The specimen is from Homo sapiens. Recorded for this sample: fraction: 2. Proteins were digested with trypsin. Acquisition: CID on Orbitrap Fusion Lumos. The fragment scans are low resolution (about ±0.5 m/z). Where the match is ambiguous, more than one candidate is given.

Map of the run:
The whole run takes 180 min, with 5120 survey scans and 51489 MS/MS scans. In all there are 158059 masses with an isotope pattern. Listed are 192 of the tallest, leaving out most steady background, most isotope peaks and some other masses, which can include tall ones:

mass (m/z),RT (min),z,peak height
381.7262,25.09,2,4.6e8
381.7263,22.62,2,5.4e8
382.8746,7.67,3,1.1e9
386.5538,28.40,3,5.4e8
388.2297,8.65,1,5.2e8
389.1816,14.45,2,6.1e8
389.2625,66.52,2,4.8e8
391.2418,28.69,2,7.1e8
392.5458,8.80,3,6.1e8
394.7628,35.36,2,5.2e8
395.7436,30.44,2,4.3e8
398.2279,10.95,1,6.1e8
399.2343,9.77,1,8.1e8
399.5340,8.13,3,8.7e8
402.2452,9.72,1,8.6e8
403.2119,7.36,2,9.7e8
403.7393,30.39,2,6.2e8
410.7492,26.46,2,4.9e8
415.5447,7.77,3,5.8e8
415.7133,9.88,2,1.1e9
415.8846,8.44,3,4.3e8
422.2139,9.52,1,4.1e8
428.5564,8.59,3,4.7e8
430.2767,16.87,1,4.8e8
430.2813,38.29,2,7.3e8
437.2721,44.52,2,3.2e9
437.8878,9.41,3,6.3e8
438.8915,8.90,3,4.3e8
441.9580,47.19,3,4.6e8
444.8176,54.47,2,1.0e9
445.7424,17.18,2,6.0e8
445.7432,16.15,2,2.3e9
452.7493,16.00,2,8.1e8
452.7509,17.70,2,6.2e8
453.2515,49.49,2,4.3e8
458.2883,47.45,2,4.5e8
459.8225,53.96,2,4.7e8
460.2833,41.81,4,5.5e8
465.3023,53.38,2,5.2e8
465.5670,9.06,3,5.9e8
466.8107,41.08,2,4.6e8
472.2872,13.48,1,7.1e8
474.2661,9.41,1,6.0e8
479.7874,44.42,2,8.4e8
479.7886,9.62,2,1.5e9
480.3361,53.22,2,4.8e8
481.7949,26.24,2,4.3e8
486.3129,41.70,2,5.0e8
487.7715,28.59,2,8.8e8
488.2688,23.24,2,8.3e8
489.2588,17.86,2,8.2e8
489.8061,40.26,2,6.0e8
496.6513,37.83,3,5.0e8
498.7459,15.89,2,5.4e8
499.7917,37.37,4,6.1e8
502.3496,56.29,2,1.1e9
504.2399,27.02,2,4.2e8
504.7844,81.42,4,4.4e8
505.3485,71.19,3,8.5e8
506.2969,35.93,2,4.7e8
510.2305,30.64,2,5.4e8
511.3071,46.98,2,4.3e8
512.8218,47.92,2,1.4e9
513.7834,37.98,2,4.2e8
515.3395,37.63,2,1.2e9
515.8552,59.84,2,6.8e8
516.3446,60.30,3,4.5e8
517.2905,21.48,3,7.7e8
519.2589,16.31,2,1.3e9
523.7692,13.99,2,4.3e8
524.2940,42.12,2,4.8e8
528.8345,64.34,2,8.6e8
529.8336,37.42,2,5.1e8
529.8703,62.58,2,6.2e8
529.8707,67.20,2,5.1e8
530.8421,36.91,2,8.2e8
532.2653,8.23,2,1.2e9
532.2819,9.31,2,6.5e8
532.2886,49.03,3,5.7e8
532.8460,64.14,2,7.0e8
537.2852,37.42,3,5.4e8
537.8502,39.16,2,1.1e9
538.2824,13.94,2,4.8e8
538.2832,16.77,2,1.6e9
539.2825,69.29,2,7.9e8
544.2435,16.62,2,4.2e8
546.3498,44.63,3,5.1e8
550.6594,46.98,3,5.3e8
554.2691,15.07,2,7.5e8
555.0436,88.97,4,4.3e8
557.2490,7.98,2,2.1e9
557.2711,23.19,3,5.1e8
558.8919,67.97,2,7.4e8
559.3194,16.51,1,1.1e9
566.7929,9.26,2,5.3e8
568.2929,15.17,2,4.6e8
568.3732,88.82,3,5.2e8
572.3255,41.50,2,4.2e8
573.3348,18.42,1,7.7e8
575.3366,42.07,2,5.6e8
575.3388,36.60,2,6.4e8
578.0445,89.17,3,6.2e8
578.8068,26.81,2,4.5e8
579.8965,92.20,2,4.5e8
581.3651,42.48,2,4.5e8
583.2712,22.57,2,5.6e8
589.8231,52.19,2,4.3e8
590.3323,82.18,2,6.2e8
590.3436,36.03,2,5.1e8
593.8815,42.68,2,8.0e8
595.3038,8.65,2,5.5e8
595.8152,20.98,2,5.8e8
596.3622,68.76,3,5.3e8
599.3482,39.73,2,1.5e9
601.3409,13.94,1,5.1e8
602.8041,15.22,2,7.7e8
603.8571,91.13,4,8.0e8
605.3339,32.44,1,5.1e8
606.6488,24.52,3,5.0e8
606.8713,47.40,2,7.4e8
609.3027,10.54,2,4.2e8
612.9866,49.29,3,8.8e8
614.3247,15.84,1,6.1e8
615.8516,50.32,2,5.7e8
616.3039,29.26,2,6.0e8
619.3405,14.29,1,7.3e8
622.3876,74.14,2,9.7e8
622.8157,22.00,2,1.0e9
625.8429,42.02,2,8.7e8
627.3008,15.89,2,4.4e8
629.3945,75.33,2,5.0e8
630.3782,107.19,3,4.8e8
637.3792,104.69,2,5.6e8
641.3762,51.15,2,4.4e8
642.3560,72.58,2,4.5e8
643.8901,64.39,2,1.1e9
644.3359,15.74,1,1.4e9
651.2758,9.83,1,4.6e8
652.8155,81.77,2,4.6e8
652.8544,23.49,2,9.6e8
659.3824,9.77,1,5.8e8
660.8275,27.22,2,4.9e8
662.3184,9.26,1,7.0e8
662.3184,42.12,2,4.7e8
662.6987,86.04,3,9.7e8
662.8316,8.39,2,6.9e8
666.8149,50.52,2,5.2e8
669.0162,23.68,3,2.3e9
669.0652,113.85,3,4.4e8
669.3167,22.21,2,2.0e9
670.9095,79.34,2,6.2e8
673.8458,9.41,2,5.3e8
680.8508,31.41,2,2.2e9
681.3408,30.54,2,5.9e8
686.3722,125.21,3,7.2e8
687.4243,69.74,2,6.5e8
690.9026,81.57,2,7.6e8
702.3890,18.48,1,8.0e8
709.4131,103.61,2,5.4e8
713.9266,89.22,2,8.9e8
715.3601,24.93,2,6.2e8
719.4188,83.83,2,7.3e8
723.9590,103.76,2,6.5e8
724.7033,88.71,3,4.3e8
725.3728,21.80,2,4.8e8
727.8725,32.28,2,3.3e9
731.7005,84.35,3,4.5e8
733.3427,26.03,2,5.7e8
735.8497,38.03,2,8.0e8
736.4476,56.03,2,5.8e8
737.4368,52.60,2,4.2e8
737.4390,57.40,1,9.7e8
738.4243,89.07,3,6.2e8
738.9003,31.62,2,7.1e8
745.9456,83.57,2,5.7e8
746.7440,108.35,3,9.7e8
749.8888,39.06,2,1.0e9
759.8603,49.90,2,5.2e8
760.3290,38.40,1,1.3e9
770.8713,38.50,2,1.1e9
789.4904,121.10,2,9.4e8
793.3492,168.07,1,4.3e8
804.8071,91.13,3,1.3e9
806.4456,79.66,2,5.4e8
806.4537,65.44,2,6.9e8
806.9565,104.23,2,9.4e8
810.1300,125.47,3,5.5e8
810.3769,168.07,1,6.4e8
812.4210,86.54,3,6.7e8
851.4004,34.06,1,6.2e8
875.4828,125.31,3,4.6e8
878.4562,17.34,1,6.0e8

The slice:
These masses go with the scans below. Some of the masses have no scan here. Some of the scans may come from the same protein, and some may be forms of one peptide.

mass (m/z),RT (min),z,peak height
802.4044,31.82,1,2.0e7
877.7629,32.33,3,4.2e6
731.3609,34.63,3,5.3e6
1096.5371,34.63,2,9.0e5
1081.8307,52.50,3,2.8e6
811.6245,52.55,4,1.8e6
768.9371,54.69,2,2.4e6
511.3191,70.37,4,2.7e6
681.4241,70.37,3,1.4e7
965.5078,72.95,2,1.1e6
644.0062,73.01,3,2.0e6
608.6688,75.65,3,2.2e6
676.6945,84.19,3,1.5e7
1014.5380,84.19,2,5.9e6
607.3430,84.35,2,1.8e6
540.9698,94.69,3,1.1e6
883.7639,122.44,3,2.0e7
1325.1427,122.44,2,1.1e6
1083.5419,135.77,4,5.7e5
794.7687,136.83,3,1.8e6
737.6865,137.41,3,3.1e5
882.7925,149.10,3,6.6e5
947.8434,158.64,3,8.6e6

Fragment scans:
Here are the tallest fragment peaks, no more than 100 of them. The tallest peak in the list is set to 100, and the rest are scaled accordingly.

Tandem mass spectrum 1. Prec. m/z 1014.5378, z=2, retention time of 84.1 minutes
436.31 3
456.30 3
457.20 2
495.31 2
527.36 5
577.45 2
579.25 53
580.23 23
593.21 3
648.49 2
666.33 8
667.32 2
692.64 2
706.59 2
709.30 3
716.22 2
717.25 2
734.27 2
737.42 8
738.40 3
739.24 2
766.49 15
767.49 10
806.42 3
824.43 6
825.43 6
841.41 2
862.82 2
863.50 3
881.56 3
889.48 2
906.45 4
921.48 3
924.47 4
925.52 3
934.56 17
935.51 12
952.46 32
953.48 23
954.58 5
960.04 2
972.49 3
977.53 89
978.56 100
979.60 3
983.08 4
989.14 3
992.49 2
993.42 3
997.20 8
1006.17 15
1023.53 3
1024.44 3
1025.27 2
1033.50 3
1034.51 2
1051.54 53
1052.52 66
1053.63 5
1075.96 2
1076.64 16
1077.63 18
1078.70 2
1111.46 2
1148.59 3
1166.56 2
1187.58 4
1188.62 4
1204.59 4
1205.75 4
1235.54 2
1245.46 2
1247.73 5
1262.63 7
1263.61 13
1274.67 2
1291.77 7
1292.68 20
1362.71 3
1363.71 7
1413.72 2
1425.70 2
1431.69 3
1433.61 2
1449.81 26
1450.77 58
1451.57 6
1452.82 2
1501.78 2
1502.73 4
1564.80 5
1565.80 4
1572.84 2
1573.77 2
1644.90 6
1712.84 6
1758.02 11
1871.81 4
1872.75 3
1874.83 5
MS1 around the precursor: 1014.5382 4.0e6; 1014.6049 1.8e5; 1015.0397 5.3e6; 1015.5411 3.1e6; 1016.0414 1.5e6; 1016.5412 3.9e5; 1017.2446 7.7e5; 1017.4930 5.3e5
Assigned peaks:
456.30 → y(4)
527.36 → y(5)
766.49 → y(8)
977.53 → y(10)
1076.64 → y(11)
1291.77 → y(13)
1362.71 → y(14)
1449.81 → y(15)
1564.80 → y(16)
579.25 → b(3)
666.33 → b(4)
737.42 → b(5)
824.43 → b(6)
952.46 → b(7)
1051.54 → b(8)
1148.59 → b(9)
1262.63 → b(10)
1501.78 → b(13)
1572.84 → b(14)
863.50 → y(9)-NH3
1187.58 → y(12)-NH3
1274.67 → y(13)-NH3
1431.69 → y(15)-H2O
806.42 → b(6)-H2O
934.56 → b(7)-H2O
1033.50 → b(8)-H2O
1413.72 → b(12)-NH3
436.31 → a(2)
709.30 → a(5)
924.47 → a(7)
1023.53 → a(8)
580.23 → b(3) isotope
667.32 → b(4) isotope
738.40 → b(5) isotope
767.49 → y(8) isotope
953.48 → b(7) isotope
1565.80 → y(16) isotope
1573.77 → b(14) isotope
Shortlist: {"(tmt)-SFDSASQVPNPAAAAIPR": 0.99}
Protein: Cytospin-A (SPECC1L, Q69YQ0)

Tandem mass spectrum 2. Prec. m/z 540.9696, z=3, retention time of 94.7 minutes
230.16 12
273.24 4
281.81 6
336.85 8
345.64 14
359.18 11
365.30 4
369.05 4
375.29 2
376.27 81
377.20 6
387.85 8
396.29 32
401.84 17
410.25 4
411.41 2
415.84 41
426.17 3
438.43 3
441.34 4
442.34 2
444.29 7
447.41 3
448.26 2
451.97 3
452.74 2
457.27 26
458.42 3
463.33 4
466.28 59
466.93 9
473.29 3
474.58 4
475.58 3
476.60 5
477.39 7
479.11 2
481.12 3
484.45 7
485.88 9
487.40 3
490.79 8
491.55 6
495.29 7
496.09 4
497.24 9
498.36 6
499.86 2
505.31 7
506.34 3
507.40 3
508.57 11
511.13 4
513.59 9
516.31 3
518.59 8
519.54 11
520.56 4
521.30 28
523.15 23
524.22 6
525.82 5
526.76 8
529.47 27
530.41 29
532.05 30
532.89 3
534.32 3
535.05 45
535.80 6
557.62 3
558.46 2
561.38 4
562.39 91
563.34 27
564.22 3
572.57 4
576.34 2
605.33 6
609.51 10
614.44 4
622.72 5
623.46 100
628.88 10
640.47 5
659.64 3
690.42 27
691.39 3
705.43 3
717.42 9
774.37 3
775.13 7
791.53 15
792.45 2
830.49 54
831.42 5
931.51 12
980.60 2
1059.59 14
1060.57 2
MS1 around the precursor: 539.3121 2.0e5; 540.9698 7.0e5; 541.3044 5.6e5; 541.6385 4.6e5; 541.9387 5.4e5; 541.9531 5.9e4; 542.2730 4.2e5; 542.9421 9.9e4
Assigned peaks:
376.27 → y(1)
562.39 → y(2)
690.42 → y(3)
791.53 → y(4)
396.29 → y(4)++
717.42 → b(4)
830.49 → b(5)
415.84 → b(5)++
931.51 → b(6)
466.28 → b(6)++
1059.59 → b(7)
623.46 → b(8)++
457.27 → b(6)-H2O++
359.18 → b(4)++ or y(1)-NH3
535.05 → prec-H2O+++
377.20 → y(1) isotope
691.39 → y(3) isotope
792.45 → y(4) isotope
831.42 → b(5) isotope
1060.57 → b(7) isotope
Shortlist: {"(tmt)-WM(ox)PGITQWK(tmt)": 0.98}
Protein: RNA cytosine C(5)-methyltransferase NSUN2 (NSUN2, Q08J23)

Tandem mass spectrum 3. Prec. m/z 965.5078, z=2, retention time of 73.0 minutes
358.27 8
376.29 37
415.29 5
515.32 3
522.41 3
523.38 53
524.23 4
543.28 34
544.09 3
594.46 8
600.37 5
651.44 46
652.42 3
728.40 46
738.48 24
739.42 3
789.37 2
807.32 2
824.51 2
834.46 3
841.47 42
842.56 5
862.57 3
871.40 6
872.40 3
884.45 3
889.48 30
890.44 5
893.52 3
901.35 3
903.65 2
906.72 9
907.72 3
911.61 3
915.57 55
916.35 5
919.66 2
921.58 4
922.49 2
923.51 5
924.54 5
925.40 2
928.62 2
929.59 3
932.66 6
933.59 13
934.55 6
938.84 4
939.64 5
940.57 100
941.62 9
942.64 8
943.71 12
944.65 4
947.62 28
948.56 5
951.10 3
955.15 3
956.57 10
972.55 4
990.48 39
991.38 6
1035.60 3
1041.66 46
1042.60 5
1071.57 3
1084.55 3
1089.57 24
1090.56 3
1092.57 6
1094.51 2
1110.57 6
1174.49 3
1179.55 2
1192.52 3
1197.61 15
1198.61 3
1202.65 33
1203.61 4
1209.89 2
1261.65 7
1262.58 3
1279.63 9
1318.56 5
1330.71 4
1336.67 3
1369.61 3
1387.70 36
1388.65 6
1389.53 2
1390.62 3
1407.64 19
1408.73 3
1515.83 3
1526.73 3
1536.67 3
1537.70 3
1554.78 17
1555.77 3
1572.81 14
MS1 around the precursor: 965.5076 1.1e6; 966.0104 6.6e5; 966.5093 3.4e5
Assigned peaks:
376.29 → y(1)
523.38 → y(2)
594.46 → y(3)
651.44 → y(4)
738.48 → y(5)
889.48 → y(6)
990.48 → y(7)
1089.57 → y(8)
1202.65 → y(9)
1330.71 → y(10)
1387.70 → y(11)
1515.83 → y(12)
1572.81 → y(13)
358.27 → b(1)
415.29 → b(2)
543.28 → b(3)
600.37 → b(4)
728.40 → b(5)
841.47 → b(6)
940.57 → b(7)
1041.66 → b(8)
1192.52 → b(9)
1279.63 → b(10)
1336.67 → b(11)
1407.64 → b(12)
1554.78 → b(13)
871.40 → y(6)-H2O
972.55 → y(7)-H2O
1071.57 → y(8)-H2O
824.51 → b(6)-NH3
923.51 → b(7)-NH3
1261.65 → b(10)-H2O
1318.56 → b(11)-H2O
1390.62 → b(12)-NH3
1536.67 → b(13)-H2O
1537.70 → b(13)-NH3
515.32 → a(3)
1526.73 → a(13)
956.57 → prec-H2O++
524.23 → y(2) isotope
544.09 → b(3) isotope
652.42 → y(4) isotope
739.42 → y(5) isotope
842.56 → b(6) isotope
890.44 → y(6) isotope
941.62 → b(7) isotope
991.38 → y(7) isotope
1042.60 → b(8) isotope
1090.56 → y(8) isotope
1203.61 → y(9) isotope
1388.65 → y(11) isotope
1408.73 → b(12) isotope
Shortlist: {"(tmt)-QGQGQLVTC(triox)SGAFK(tmt)": 0.90}
Protein: DNA damage-binding protein 1 (DDB1, Q16531)

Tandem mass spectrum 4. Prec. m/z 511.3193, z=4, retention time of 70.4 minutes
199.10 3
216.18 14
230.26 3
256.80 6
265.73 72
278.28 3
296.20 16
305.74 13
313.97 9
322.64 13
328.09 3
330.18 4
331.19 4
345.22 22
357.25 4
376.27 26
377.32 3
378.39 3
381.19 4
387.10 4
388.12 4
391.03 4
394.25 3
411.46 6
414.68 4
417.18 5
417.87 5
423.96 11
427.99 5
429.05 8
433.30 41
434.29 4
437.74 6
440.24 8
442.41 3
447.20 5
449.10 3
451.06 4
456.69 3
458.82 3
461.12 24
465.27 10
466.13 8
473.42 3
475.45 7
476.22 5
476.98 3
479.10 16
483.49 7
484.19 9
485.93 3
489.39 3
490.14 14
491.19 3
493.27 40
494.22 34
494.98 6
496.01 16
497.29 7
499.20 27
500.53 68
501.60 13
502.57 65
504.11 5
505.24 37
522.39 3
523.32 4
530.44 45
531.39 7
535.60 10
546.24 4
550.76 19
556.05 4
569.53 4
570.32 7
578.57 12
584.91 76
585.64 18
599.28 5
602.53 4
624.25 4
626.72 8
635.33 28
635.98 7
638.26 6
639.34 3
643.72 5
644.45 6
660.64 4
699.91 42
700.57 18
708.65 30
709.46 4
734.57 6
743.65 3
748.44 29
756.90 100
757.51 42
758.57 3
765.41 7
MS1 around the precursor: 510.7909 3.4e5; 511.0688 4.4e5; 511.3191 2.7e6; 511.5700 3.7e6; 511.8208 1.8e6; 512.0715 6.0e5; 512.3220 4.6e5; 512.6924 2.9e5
Assigned peaks:
376.27 → y(1)
433.30 → y(2)
530.44 → y(3)
265.73 → y(3)++
644.45 → y(4)
700.57 → b(2)
584.91 → b(6)++
635.33 → b(7)++
699.91 → b(8)++
756.90 → b(9)++
377.32 → y(1) isotope
434.29 → y(2) isotope
531.39 → y(3) isotope
Shortlist: {"(tmt)-K(tmt)LQQLVTENPGK(tmt)": 0.98}
Protein: Nucleotidyltransferase MB21D2 (MB21D2, Q8IYB1)

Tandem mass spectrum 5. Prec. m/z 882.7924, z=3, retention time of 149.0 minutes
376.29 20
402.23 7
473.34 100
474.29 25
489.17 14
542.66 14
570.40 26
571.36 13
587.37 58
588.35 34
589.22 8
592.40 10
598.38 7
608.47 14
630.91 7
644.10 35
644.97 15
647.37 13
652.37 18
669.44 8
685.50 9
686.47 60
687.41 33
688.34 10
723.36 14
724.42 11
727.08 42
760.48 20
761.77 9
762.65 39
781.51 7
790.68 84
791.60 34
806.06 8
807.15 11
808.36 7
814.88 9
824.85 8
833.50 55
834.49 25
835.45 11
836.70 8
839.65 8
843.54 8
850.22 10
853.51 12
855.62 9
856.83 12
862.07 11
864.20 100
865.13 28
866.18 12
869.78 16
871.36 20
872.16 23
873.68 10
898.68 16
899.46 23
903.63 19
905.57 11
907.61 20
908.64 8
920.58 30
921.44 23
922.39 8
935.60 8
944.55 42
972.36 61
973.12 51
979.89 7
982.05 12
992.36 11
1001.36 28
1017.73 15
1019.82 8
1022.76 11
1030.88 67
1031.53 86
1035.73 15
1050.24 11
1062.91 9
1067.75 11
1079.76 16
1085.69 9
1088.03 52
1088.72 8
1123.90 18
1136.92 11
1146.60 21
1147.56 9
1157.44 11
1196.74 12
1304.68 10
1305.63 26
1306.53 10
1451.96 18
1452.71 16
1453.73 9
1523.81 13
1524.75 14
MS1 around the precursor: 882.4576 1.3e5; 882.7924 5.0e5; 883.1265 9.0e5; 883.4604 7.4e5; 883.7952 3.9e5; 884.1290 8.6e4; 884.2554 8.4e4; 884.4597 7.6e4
Assigned peaks:
376.29 → y(1)
473.34 → y(2)
587.37 → y(3)
686.47 → y(4)
833.50 → y(5)
920.58 → y(6)
1067.75 → y(7)
598.38 → y(9)++
814.88 → y(13)++
570.40 → b(3)
685.50 → b(4)
1146.60 → b(8)
1304.68 → b(10)
790.68 → b(13)++
864.20 → b(14)++
907.61 → b(15)++
1030.88 → b(17)++
669.44 → y(4)-NH3
644.10 → b(10)-H2O++
781.51 → b(13)-H2O++
474.29 → y(2) isotope
687.41 → y(4) isotope
834.49 → y(5) isotope
1147.56 → b(8) isotope
Shortlist: {"(tmt)-NLIDSMDQSAFAGFSFVNPK(tmt)": 0.99}
Protein: Protein kinase C delta type (PRKCD, Q05655)

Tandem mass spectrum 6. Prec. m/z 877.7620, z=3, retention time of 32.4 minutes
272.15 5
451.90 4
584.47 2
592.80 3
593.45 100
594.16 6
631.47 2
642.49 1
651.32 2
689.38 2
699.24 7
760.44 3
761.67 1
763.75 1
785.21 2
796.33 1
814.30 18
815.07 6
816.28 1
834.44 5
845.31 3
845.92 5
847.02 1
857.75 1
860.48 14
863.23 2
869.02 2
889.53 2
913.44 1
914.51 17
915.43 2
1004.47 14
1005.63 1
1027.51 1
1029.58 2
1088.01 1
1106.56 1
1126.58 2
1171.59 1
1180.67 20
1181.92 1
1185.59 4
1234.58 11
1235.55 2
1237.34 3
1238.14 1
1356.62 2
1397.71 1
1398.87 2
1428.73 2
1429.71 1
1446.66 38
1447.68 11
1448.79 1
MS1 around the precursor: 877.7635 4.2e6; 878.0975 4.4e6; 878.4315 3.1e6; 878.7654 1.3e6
Assigned peaks:
272.15 → y(2)
451.90 → y(6)++
1185.59 → y(9)
593.45 → y(9)++
1397.71 → y(11)
699.24 → y(11)++
814.30 → y(13)++
689.38 → b(4)
760.44 → b(5)
889.53 → b(6)
1004.47 → b(7)
1234.58 → b(9)
1446.66 → b(11)
1180.67 → b(18)++
1428.73 → b(11)-H2O
1005.63 → b(7) isotope
1235.55 → b(9) isotope
1429.71 → b(11)-H2O isotope
1447.68 → b(11) isotope
Shortlist: {"(tmt)-TETQAEDTEPDPGESK(tmt)GEPR": 0.99}
Protein: CREB-binding protein (CREBBP, Q92793)

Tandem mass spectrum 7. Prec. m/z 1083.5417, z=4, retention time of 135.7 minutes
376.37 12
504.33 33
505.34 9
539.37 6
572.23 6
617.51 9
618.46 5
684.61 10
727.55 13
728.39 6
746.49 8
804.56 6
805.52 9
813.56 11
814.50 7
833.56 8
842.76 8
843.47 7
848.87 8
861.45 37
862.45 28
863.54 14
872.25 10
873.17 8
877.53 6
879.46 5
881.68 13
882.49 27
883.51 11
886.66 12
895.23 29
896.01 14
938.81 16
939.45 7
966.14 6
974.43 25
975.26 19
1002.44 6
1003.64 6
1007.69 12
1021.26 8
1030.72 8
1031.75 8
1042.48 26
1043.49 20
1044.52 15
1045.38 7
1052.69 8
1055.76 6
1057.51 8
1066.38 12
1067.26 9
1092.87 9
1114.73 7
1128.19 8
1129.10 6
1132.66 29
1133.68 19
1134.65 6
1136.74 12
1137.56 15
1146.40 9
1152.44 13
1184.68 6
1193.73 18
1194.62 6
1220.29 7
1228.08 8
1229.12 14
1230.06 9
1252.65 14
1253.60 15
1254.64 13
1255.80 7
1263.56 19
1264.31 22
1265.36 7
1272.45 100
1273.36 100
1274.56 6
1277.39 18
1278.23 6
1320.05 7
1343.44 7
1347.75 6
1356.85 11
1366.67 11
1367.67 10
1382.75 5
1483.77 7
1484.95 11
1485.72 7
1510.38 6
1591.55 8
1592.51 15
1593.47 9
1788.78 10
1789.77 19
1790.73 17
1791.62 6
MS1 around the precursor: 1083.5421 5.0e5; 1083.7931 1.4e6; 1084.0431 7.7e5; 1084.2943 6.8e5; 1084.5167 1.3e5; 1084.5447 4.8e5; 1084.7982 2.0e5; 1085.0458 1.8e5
Assigned peaks:
376.37 → y(1)
504.33 → y(2)
617.51 → y(3)
746.49 → y(4)
861.45 → y(5)
1132.66 → y(8)
881.68 → y(14)++
938.81 → y(15)++
1030.72 → y(17)++
1066.38 → y(18)++
1272.45 → y(22)++
572.23 → b(3)
882.49 → b(5)
1042.48 → b(6)
1252.65 → b(8)
1366.67 → b(9)
813.56 → b(12)++
1788.78 → b(13)
1136.74 → b(18)++
843.47 → y(5)-H2O
1114.73 → y(8)-H2O
505.34 → y(2) isotope
883.51 → b(5) isotope
1043.49 → b(6) isotope
1133.68 → y(8) isotope
1367.67 → b(9) isotope
Shortlist: {"(tmt)-EVNYM(ox)C(cam)PLNSDGYPDSLALANNSTLTIGTIDEIQK(tmt)": 0.99}
Protein: DNA damage-binding protein 1 (DDB1, Q16531)

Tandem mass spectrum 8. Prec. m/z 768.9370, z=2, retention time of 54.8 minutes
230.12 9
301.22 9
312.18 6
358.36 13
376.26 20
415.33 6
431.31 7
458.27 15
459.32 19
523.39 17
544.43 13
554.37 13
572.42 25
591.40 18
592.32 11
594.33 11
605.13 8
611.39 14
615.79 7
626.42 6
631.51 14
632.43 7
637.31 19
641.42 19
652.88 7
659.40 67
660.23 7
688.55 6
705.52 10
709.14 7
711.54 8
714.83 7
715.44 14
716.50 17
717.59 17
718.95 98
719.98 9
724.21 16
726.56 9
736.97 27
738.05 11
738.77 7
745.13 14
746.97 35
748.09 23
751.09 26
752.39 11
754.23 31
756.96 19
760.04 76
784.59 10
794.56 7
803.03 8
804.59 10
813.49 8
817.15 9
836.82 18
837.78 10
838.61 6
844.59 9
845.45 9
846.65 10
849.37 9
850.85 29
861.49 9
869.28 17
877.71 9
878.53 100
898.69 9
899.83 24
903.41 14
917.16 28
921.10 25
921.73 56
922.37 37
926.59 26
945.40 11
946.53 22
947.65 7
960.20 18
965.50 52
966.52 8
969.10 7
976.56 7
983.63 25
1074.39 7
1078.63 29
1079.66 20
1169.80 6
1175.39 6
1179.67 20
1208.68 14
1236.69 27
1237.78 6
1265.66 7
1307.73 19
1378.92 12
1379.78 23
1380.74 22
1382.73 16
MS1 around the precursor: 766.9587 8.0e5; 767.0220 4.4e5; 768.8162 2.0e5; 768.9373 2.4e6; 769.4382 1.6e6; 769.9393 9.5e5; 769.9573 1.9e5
Assigned peaks:
611.39 → y(6)
878.53 → y(9)
965.50 → y(10)
1078.63 → y(11)
1179.67 → y(12)
1236.69 → y(13)
301.22 → b(1)
358.36 → b(2)
459.32 → b(3)
572.42 → b(4)
659.40 → b(5)
813.49 → b(7)
926.59 → b(8)
983.63 → b(9)
1208.68 → b(11)
1265.66 → b(12)
312.18 → y(3)-NH3
594.33 → y(6)-NH3
861.49 → y(9)-NH3
641.42 → b(5)-H2O
431.31 → a(3)
544.43 → a(4)
631.51 → a(5)
554.37 → y(5) or b(4)-H2O
760.04 → prec-H2O++
660.23 → b(5) isotope
966.52 → y(10) isotope
1079.66 → y(11) isotope
Shortlist: {"(tmt)-AGTLSPGLGPQGPR": 0.99}
Protein: Inositol-pentakisphosphate 2-kinase (IPPK, Q9H8X2)

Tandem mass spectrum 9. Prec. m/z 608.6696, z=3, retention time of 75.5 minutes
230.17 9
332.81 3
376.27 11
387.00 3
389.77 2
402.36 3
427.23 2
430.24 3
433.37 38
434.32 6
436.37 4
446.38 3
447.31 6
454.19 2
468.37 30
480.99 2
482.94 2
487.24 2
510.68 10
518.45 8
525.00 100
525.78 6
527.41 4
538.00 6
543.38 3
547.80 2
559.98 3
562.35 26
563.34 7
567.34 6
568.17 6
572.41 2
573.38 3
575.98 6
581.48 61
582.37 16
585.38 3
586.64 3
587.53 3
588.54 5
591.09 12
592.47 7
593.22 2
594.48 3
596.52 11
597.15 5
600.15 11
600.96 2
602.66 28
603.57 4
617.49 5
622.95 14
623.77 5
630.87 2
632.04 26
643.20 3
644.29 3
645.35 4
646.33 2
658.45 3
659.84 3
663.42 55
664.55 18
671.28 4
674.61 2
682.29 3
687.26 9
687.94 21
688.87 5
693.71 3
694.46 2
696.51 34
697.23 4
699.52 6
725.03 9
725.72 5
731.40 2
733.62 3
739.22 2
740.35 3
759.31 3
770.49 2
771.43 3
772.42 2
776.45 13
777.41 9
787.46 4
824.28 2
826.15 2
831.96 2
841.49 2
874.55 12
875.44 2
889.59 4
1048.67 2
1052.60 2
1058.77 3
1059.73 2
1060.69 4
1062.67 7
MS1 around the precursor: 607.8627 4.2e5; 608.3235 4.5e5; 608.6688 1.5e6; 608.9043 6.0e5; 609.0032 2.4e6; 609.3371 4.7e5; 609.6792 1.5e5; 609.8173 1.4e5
Assigned peaks:
376.27 → y(1)
433.37 → y(2)
562.35 → y(3)
663.42 → y(4)
776.45 → y(5)
889.59 → y(6)
1052.60 → y(7)
659.84 → y(9)++
468.37 → b(5)++
525.00 → b(6)++
581.48 → b(7)++
632.04 → b(8)++
696.51 → b(9)++
725.03 → b(10)++
645.35 → y(4)-H2O
622.95 → b(8)-H2O++
687.26 → b(9)-H2O++
602.66 → prec-H2O+++
434.32 → y(2) isotope
563.34 → y(3) isotope
664.55 → y(4) isotope
Shortlist: {"(tmt)-EFHEYLITEGK(tmt)": 0.99}
Protein: tRNA dimethylallyltransferase (TRIT1, Q9H3H1)

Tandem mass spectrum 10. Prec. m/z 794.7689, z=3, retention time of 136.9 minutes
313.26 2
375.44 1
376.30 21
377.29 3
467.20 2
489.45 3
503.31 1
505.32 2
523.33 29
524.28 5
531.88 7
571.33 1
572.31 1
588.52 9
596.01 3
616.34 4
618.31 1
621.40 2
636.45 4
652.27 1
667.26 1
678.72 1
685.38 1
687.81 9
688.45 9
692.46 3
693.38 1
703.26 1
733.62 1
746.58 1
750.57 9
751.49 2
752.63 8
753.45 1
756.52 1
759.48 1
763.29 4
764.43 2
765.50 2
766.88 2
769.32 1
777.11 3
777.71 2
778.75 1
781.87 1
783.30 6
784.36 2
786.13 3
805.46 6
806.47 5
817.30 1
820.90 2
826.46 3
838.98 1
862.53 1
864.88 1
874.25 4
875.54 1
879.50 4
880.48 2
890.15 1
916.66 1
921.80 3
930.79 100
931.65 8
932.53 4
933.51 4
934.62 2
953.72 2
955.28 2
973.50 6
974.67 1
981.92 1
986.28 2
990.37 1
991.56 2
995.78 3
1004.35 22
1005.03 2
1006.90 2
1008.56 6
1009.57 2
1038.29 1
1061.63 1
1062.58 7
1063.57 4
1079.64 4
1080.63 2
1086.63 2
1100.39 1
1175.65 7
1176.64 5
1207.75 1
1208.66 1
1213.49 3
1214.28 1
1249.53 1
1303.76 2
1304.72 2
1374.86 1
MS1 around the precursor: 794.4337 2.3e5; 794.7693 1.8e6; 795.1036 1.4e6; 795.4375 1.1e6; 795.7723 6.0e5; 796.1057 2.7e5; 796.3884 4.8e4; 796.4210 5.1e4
Assigned peaks:
376.30 → y(1)
523.33 → y(2)
636.45 → y(3)
750.57 → y(4)
879.50 → y(5)
1008.56 → y(6)
1079.64 → y(7)
692.46 → b(4)
805.46 → b(5)
933.51 → b(6)
1175.65 → b(8)
588.52 → b(8)++
1303.76 → b(9)
687.81 → b(10)++
752.63 → b(11)++
930.79 → b(14)++
1004.35 → b(15)++
991.56 → y(6)-NH3
377.29 → y(1) isotope
524.28 → y(2) isotope
693.38 → b(4) isotope
751.49 → y(4) isotope
880.48 → y(5) isotope
934.62 → b(6) isotope
1009.57 → y(6) isotope
1080.63 → y(7) isotope
1176.64 → b(8) isotope
1304.72 → b(9) isotope
Shortlist: {"(tmt)-DLYAIQEIQAEENLFK(tmt)": 0.99}
Protein: DNA helicase MCM8 (MCM8, Q9UJA3)

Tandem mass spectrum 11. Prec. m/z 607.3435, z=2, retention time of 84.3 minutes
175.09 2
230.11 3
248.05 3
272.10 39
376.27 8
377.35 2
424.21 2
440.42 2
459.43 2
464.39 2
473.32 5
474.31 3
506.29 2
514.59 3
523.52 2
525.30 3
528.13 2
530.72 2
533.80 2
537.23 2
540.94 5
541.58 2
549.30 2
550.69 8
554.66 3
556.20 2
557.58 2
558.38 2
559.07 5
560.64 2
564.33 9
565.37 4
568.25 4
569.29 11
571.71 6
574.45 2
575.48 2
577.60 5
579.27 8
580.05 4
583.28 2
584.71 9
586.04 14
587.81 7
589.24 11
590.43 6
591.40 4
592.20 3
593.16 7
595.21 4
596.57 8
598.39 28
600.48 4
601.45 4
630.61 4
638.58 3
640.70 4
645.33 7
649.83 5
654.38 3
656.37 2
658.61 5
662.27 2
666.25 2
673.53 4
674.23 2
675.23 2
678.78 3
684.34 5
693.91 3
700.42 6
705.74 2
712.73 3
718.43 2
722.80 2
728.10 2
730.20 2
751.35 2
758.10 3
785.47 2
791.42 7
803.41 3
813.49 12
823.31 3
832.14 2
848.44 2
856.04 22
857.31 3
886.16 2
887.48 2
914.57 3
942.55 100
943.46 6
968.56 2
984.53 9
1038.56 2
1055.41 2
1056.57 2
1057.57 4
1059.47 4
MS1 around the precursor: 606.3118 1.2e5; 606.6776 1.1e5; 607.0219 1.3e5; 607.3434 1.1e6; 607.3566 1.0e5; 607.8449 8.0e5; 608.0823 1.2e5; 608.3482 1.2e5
Assigned peaks: none
Shortlist: unassigned

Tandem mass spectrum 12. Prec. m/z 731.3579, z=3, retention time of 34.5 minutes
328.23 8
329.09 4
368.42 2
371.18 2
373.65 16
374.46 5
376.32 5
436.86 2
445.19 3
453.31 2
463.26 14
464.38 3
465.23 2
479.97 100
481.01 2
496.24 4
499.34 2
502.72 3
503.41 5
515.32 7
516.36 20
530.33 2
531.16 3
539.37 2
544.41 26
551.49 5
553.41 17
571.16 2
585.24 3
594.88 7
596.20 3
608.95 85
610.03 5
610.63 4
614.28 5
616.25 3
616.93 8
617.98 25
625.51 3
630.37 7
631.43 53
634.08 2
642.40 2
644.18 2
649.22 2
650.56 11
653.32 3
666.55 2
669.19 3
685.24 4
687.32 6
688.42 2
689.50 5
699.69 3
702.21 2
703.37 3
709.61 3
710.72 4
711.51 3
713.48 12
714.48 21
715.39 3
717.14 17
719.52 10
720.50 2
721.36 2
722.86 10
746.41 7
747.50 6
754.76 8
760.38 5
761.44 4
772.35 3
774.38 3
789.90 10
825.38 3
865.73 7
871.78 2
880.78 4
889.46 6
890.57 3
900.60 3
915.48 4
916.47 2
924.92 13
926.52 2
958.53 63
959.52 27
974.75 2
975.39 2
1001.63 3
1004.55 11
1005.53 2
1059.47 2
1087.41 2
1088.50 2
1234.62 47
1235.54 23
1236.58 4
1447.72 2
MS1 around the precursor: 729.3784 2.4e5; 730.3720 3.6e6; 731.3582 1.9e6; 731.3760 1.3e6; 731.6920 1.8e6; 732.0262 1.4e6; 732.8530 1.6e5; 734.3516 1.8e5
Relative to scan 6, this peptide measures about 439.21 Da lighter. Recurring here: that scan's b(4), b(5), b(6), b(7) and b(9). Shifted by that mass, divided by the ion's charge: scan 6's y(9) to 746.41 (y(5) here), y(9)++ to 373.65 (y(5)++ here), y(11) to 958.53 (y(7) here), y(11)++ to 479.97 (y(7)++ here), y(13)++ to 594.88 (y(9)++ here).
Assigned peaks:
376.32 → y(1)
463.26 → y(2)
746.41 → y(5)
373.65 → y(5)++
958.53 → y(7)
479.97 → y(7)++
594.88 → y(9)++
717.14 → y(11)++
689.50 → b(4)
760.38 → b(5)
889.46 → b(6)
1004.55 → b(7)
553.41 → b(8)++
1234.62 → b(9)
617.98 → b(9)++
631.43 → y(4)-H2O
608.95 → b(9)-H2O++
544.41 → y(8)++ or b(8)-H2O++
464.38 → y(2) isotope
890.57 → b(6) isotope
959.52 → y(7) isotope
1005.53 → b(7) isotope
1235.54 → b(9) isotope
Shortlist: {"(tmt)-TETQAEDTEPDPGESK(tmt)": 0.99}
Protein: CREB-binding protein (CREBBP, Q92793)

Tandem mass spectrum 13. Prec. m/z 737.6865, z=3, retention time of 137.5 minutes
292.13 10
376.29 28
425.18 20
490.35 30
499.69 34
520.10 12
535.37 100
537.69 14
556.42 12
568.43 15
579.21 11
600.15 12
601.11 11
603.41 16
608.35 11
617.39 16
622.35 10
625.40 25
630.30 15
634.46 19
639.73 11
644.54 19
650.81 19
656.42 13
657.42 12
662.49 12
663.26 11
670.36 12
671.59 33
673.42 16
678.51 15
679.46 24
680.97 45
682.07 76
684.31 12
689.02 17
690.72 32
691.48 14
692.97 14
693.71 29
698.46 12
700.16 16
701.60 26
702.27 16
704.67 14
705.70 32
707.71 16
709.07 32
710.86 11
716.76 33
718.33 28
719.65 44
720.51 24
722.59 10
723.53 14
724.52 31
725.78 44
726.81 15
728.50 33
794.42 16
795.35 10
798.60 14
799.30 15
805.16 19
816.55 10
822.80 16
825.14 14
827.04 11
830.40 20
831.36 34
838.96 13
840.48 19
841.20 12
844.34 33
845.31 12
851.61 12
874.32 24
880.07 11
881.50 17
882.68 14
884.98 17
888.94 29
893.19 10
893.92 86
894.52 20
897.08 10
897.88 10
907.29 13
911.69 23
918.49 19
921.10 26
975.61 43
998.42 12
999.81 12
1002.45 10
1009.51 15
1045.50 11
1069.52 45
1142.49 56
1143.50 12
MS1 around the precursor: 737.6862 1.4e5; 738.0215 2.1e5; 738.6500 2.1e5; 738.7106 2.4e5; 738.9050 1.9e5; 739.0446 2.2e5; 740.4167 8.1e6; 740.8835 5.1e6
Assigned peaks:
425.18 → y(3)
831.36 → y(6)
1045.50 → y(8)
1142.49 → y(9)
490.35 → b(2)
998.42 → b(6)
1069.52 → b(7)
634.46 → b(9)++
690.72 → b(10)++
844.34 → b(12)++
893.92 → b(13)++
975.61 → b(14)++
682.07 → b(10)-H2O++
625.40 → a(3) or b(9)-H2O++
1143.50 → y(9) isotope
Shortlist: {"(tmt)-FLYGC(cam)QAPTIC(cam)FVYQD": 0.90}
Protein: DNA damage-binding protein 1 (DDB1, Q16531)

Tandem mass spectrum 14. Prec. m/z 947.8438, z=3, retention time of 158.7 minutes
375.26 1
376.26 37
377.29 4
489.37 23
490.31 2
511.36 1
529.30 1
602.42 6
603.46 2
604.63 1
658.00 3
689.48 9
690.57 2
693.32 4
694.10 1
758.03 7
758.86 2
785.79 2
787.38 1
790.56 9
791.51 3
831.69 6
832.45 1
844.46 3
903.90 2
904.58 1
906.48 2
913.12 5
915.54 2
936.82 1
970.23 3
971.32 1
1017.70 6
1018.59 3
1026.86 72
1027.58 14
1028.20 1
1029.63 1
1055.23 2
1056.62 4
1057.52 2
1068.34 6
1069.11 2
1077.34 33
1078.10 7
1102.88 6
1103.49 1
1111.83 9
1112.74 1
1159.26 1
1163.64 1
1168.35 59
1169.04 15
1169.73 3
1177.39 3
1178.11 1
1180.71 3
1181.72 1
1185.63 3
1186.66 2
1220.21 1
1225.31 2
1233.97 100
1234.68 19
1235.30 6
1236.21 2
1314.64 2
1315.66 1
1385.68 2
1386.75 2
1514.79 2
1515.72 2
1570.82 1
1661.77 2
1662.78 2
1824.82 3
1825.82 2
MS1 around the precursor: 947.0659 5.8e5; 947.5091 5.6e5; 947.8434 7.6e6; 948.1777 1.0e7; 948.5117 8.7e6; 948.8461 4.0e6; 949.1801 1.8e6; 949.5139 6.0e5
Assigned peaks:
376.26 → y(1)
489.37 → y(2)
602.42 → y(3)
689.48 → y(4)
790.56 → y(5)
1017.70 → y(7)
1180.71 → y(8)
1027.58 → y(16)++
844.46 → b(6)
1056.62 → b(8)
1185.63 → b(9)
1314.64 → b(10)
658.00 → b(10)++
1385.68 → b(11)
693.32 → b(11)++
1514.79 → b(12)
758.03 → b(12)++
1661.77 → b(13)
831.69 → b(13)++
1824.82 → b(14)
913.12 → b(14)++
970.23 → b(15)++
1026.86 → b(16)++
1077.34 → b(17)++
1177.39 → b(19)++
1233.97 → b(20)++
1111.83 → b(18)-H2O++
1168.35 → b(19)-H2O++
1169.04 → b(19)-NH3++
377.29 → y(1) isotope
490.31 → y(2) isotope
603.46 → y(3) isotope
690.57 → y(4) isotope
791.51 → y(5) isotope
1018.59 → y(7) isotope
1057.52 → b(8) isotope
1181.72 → y(8) isotope
1186.66 → b(9) isotope
1315.66 → b(10) isotope
1515.72 → b(12) isotope
1662.78 → b(13) isotope
1825.82 → b(14) isotope
Shortlist: {"(tmt)-DLAEEGVLEEAEFYNITSLIK(tmt)": 0.99}
Protein: BTB/POZ domain-containing protein KCTD5 (KCTD5, Q9NXV2)

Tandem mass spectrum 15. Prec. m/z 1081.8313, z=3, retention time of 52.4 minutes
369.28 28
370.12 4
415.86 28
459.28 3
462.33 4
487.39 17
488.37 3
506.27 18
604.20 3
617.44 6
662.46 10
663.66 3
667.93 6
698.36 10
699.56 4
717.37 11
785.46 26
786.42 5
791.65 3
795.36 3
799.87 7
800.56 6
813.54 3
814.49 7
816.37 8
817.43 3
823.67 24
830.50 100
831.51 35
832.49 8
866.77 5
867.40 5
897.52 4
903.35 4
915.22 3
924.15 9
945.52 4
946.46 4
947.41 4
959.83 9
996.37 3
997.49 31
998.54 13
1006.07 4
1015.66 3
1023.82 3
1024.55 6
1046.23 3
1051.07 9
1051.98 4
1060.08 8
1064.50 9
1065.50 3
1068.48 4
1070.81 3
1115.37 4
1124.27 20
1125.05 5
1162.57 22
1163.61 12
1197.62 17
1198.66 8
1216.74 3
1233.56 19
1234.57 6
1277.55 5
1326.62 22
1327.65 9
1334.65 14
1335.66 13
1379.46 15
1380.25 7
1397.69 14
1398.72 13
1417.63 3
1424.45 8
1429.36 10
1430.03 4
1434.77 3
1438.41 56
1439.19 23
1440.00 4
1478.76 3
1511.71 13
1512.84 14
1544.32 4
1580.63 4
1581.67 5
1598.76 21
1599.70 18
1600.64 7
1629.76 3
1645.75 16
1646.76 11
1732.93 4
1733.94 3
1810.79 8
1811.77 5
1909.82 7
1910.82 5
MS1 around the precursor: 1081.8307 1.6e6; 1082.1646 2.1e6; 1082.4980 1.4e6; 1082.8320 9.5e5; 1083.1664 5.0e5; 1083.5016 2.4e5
Assigned peaks:
369.28 → y(3)
506.27 → y(4)
662.46 → y(6)
830.50 → y(8)
415.86 → y(8)++
945.52 → y(9)
1162.57 → y(11)
1233.56 → y(12)
617.44 → y(12)++
1334.65 → y(13)
667.93 → y(13)++
717.37 → y(14)++
1645.75 → y(16)
823.67 → y(16)++
1732.93 → y(17)
924.15 → y(18)++
959.83 → y(19)++
1124.27 → y(22)++
1379.46 → y(27)++
487.39 → b(3)
698.36 → b(5)
785.46 → b(6)
997.49 → b(8)
1068.48 → b(9)
1197.62 → b(10)
1326.62 → b(11)
1397.69 → b(12)
1511.71 → b(13)
1598.76 → b(14)
1810.79 → b(16)
1909.82 → b(17)
1006.07 → b(18)++
1438.41 → b(27)++
813.54 → y(8)-NH3
1581.67 → b(14)-NH3
946.46 → b(17)-H2O++
1429.36 → b(27)-H2O++
459.28 → a(3)
370.12 → y(3) isotope
663.66 → y(6) isotope
699.56 → b(5) isotope
786.42 → b(6) isotope
831.51 → y(8) isotope
998.54 → b(8) isotope
1163.61 → y(11) isotope
1198.66 → b(10) isotope
1234.57 → y(12) isotope
1327.65 → b(11) isotope
1335.66 → y(13) isotope
1398.72 → b(12) isotope
1512.84 → b(13) isotope
1599.70 → b(14) isotope
1646.76 → y(16) isotope
1733.94 → y(17) isotope
1811.77 → b(16) isotope
1910.82 → b(17) isotope
Shortlist: {"(tmt)-AGEPNSPDAEEANSPDVTAGC(cam)DPAGVHPPR": 0.99}
Protein: RNA cytosine C(5)-methyltransferase NSUN2 (NSUN2, Q08J23)

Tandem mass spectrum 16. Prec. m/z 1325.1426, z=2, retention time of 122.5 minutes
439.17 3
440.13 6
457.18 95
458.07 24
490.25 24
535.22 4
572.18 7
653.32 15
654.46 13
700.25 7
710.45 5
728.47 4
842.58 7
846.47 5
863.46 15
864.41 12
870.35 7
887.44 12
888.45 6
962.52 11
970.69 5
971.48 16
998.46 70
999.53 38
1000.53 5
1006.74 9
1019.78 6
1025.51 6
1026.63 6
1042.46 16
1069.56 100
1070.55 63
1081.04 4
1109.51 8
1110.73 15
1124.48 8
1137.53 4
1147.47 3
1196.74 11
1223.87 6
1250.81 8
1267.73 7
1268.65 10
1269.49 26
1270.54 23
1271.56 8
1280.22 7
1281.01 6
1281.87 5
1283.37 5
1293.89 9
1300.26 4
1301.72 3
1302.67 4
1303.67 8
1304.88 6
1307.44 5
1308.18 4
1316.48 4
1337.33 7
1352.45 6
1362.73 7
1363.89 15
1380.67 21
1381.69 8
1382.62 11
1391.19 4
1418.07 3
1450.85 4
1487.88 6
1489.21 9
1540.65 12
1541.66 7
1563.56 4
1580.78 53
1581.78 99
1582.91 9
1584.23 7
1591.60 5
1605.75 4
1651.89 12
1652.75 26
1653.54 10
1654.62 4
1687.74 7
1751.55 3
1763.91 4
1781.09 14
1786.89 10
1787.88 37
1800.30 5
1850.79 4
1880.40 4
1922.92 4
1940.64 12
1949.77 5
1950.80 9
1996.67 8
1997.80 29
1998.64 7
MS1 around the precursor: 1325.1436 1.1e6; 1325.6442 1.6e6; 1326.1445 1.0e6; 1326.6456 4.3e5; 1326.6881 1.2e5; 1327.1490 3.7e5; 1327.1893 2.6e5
Compared with scan 13, this peptide measures about 438.23 Da heavier. Shared peaks include scan 13's b(2), b(6) and b(7). Moved by the same mass: that scan's y(3) to 863.46 (y(7) here), y(6) to 1269.49 (y(10) here), y(9) to 1580.78 (y(13) here).
Assigned peaks:
457.18 → y(4)
572.18 → y(5)
700.25 → y(6)
863.46 → y(7)
962.52 → y(8)
1109.51 → y(9)
1269.49 → y(10)
1382.62 → y(11)
1580.78 → y(13)
1651.89 → y(14)
490.25 → b(2)
653.32 → b(3)
710.45 → b(4)
870.35 → b(5)
998.46 → b(6)
1069.56 → b(7)
1267.73 → b(9)
1380.67 → b(10)
1540.65 → b(11)
1687.74 → b(12)
1786.89 → b(13)
1949.77 → b(14)
439.17 → y(4)-H2O
440.13 → y(4)-NH3
1362.73 → b(10)-H2O
458.07 → y(4) isotope
999.53 → b(6) isotope
1070.55 → b(7) isotope
1270.54 → y(10) isotope
1381.69 → b(10) isotope
1541.66 → b(11) isotope
Shortlist: {"(tmt)-FLYGC(cam)QAPTIC(cam)FVYQDPQGR": 0.99}
Protein: DNA damage-binding protein 1 (DDB1, Q16531)

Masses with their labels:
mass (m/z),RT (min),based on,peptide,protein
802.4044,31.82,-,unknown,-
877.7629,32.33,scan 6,(tmt)-TETQAEDTEPDPGESK(tmt)GEPR,CREBBP
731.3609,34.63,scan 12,(tmt)-TETQAEDTEPDPGESK(tmt),CREBBP
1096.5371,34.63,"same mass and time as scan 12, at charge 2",(tmt)-TETQAEDTEPDPGESK(tmt),CREBBP
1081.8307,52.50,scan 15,(tmt)-AGEPNSPDAEEANSPDVTAGC(cam)DPAGVHPPR,NSUN2
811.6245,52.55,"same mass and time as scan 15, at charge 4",(tmt)-AGEPNSPDAEEANSPDVTAGC(cam)DPAGVHPPR,NSUN2
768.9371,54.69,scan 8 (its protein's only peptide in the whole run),(tmt)-AGTLSPGLGPQGPR,IPPK (rests on one peptide)
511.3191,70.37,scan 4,(tmt)-K(tmt)LQQLVTENPGK(tmt),MB21D2
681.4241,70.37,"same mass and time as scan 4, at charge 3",(tmt)-K(tmt)LQQLVTENPGK(tmt),MB21D2
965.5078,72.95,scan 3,(tmt)-QGQGQLVTC(triox)SGAFK(tmt),DDB1
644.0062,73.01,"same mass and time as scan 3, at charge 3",(tmt)-QGQGQLVTC(triox)SGAFK(tmt),DDB1
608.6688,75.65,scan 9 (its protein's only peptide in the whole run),(tmt)-EFHEYLITEGK(tmt),TRIT1 (rests on one peptide)
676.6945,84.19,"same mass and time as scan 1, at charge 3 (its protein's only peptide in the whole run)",(tmt)-SFDSASQVPNPAAAAIPR,SPECC1L (rests on one peptide)
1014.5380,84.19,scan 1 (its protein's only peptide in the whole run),(tmt)-SFDSASQVPNPAAAAIPR,SPECC1L (rests on one peptide)
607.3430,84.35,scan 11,unknown,-
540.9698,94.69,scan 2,(tmt)-WM(ox)PGITQWK(tmt),NSUN2
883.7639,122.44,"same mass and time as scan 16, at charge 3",(tmt)-FLYGC(cam)QAPTIC(cam)FVYQDPQGR,DDB1
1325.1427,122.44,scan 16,(tmt)-FLYGC(cam)QAPTIC(cam)FVYQDPQGR,DDB1
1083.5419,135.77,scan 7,(tmt)-EVNYM(ox)C(cam)PLNSDGYPDSLALANNSTLTIGTIDEIQK(tmt),DDB1
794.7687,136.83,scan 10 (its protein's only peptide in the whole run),(tmt)-DLYAIQEIQAEENLFK(tmt),MCM8 (rests on one peptide)
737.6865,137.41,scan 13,(tmt)-FLYGC(cam)QAPTIC(cam)FVYQD,DDB1
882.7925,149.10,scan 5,(tmt)-NLIDSMDQSAFAGFSFVNPK(tmt),PRKCD
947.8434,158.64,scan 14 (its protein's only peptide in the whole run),(tmt)-DLAEEGVLEEAEFYNITSLIK(tmt),KCTD5 (rests on one peptide)

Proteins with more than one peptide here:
- Scans 2 and 15: 2 peptides of RNA cytosine C(5)-methyltransferase NSUN2 (NSUN2, Q08J23). These scans cover residues 357-365 and 738-767 of its 767 residues.
- Scans 3, 7, 13 and 16: 4 peptides of DNA damage-binding protein 1 (DDB1, Q16531). These scans cover residues 169-188, 370-383 and 675-709 of its 1140 residues.
- Scans 6 and 12: 2 peptides of CREB-binding protein (CREBBP, Q92793). These scans cover residues 999-1018 of its 2442 residues.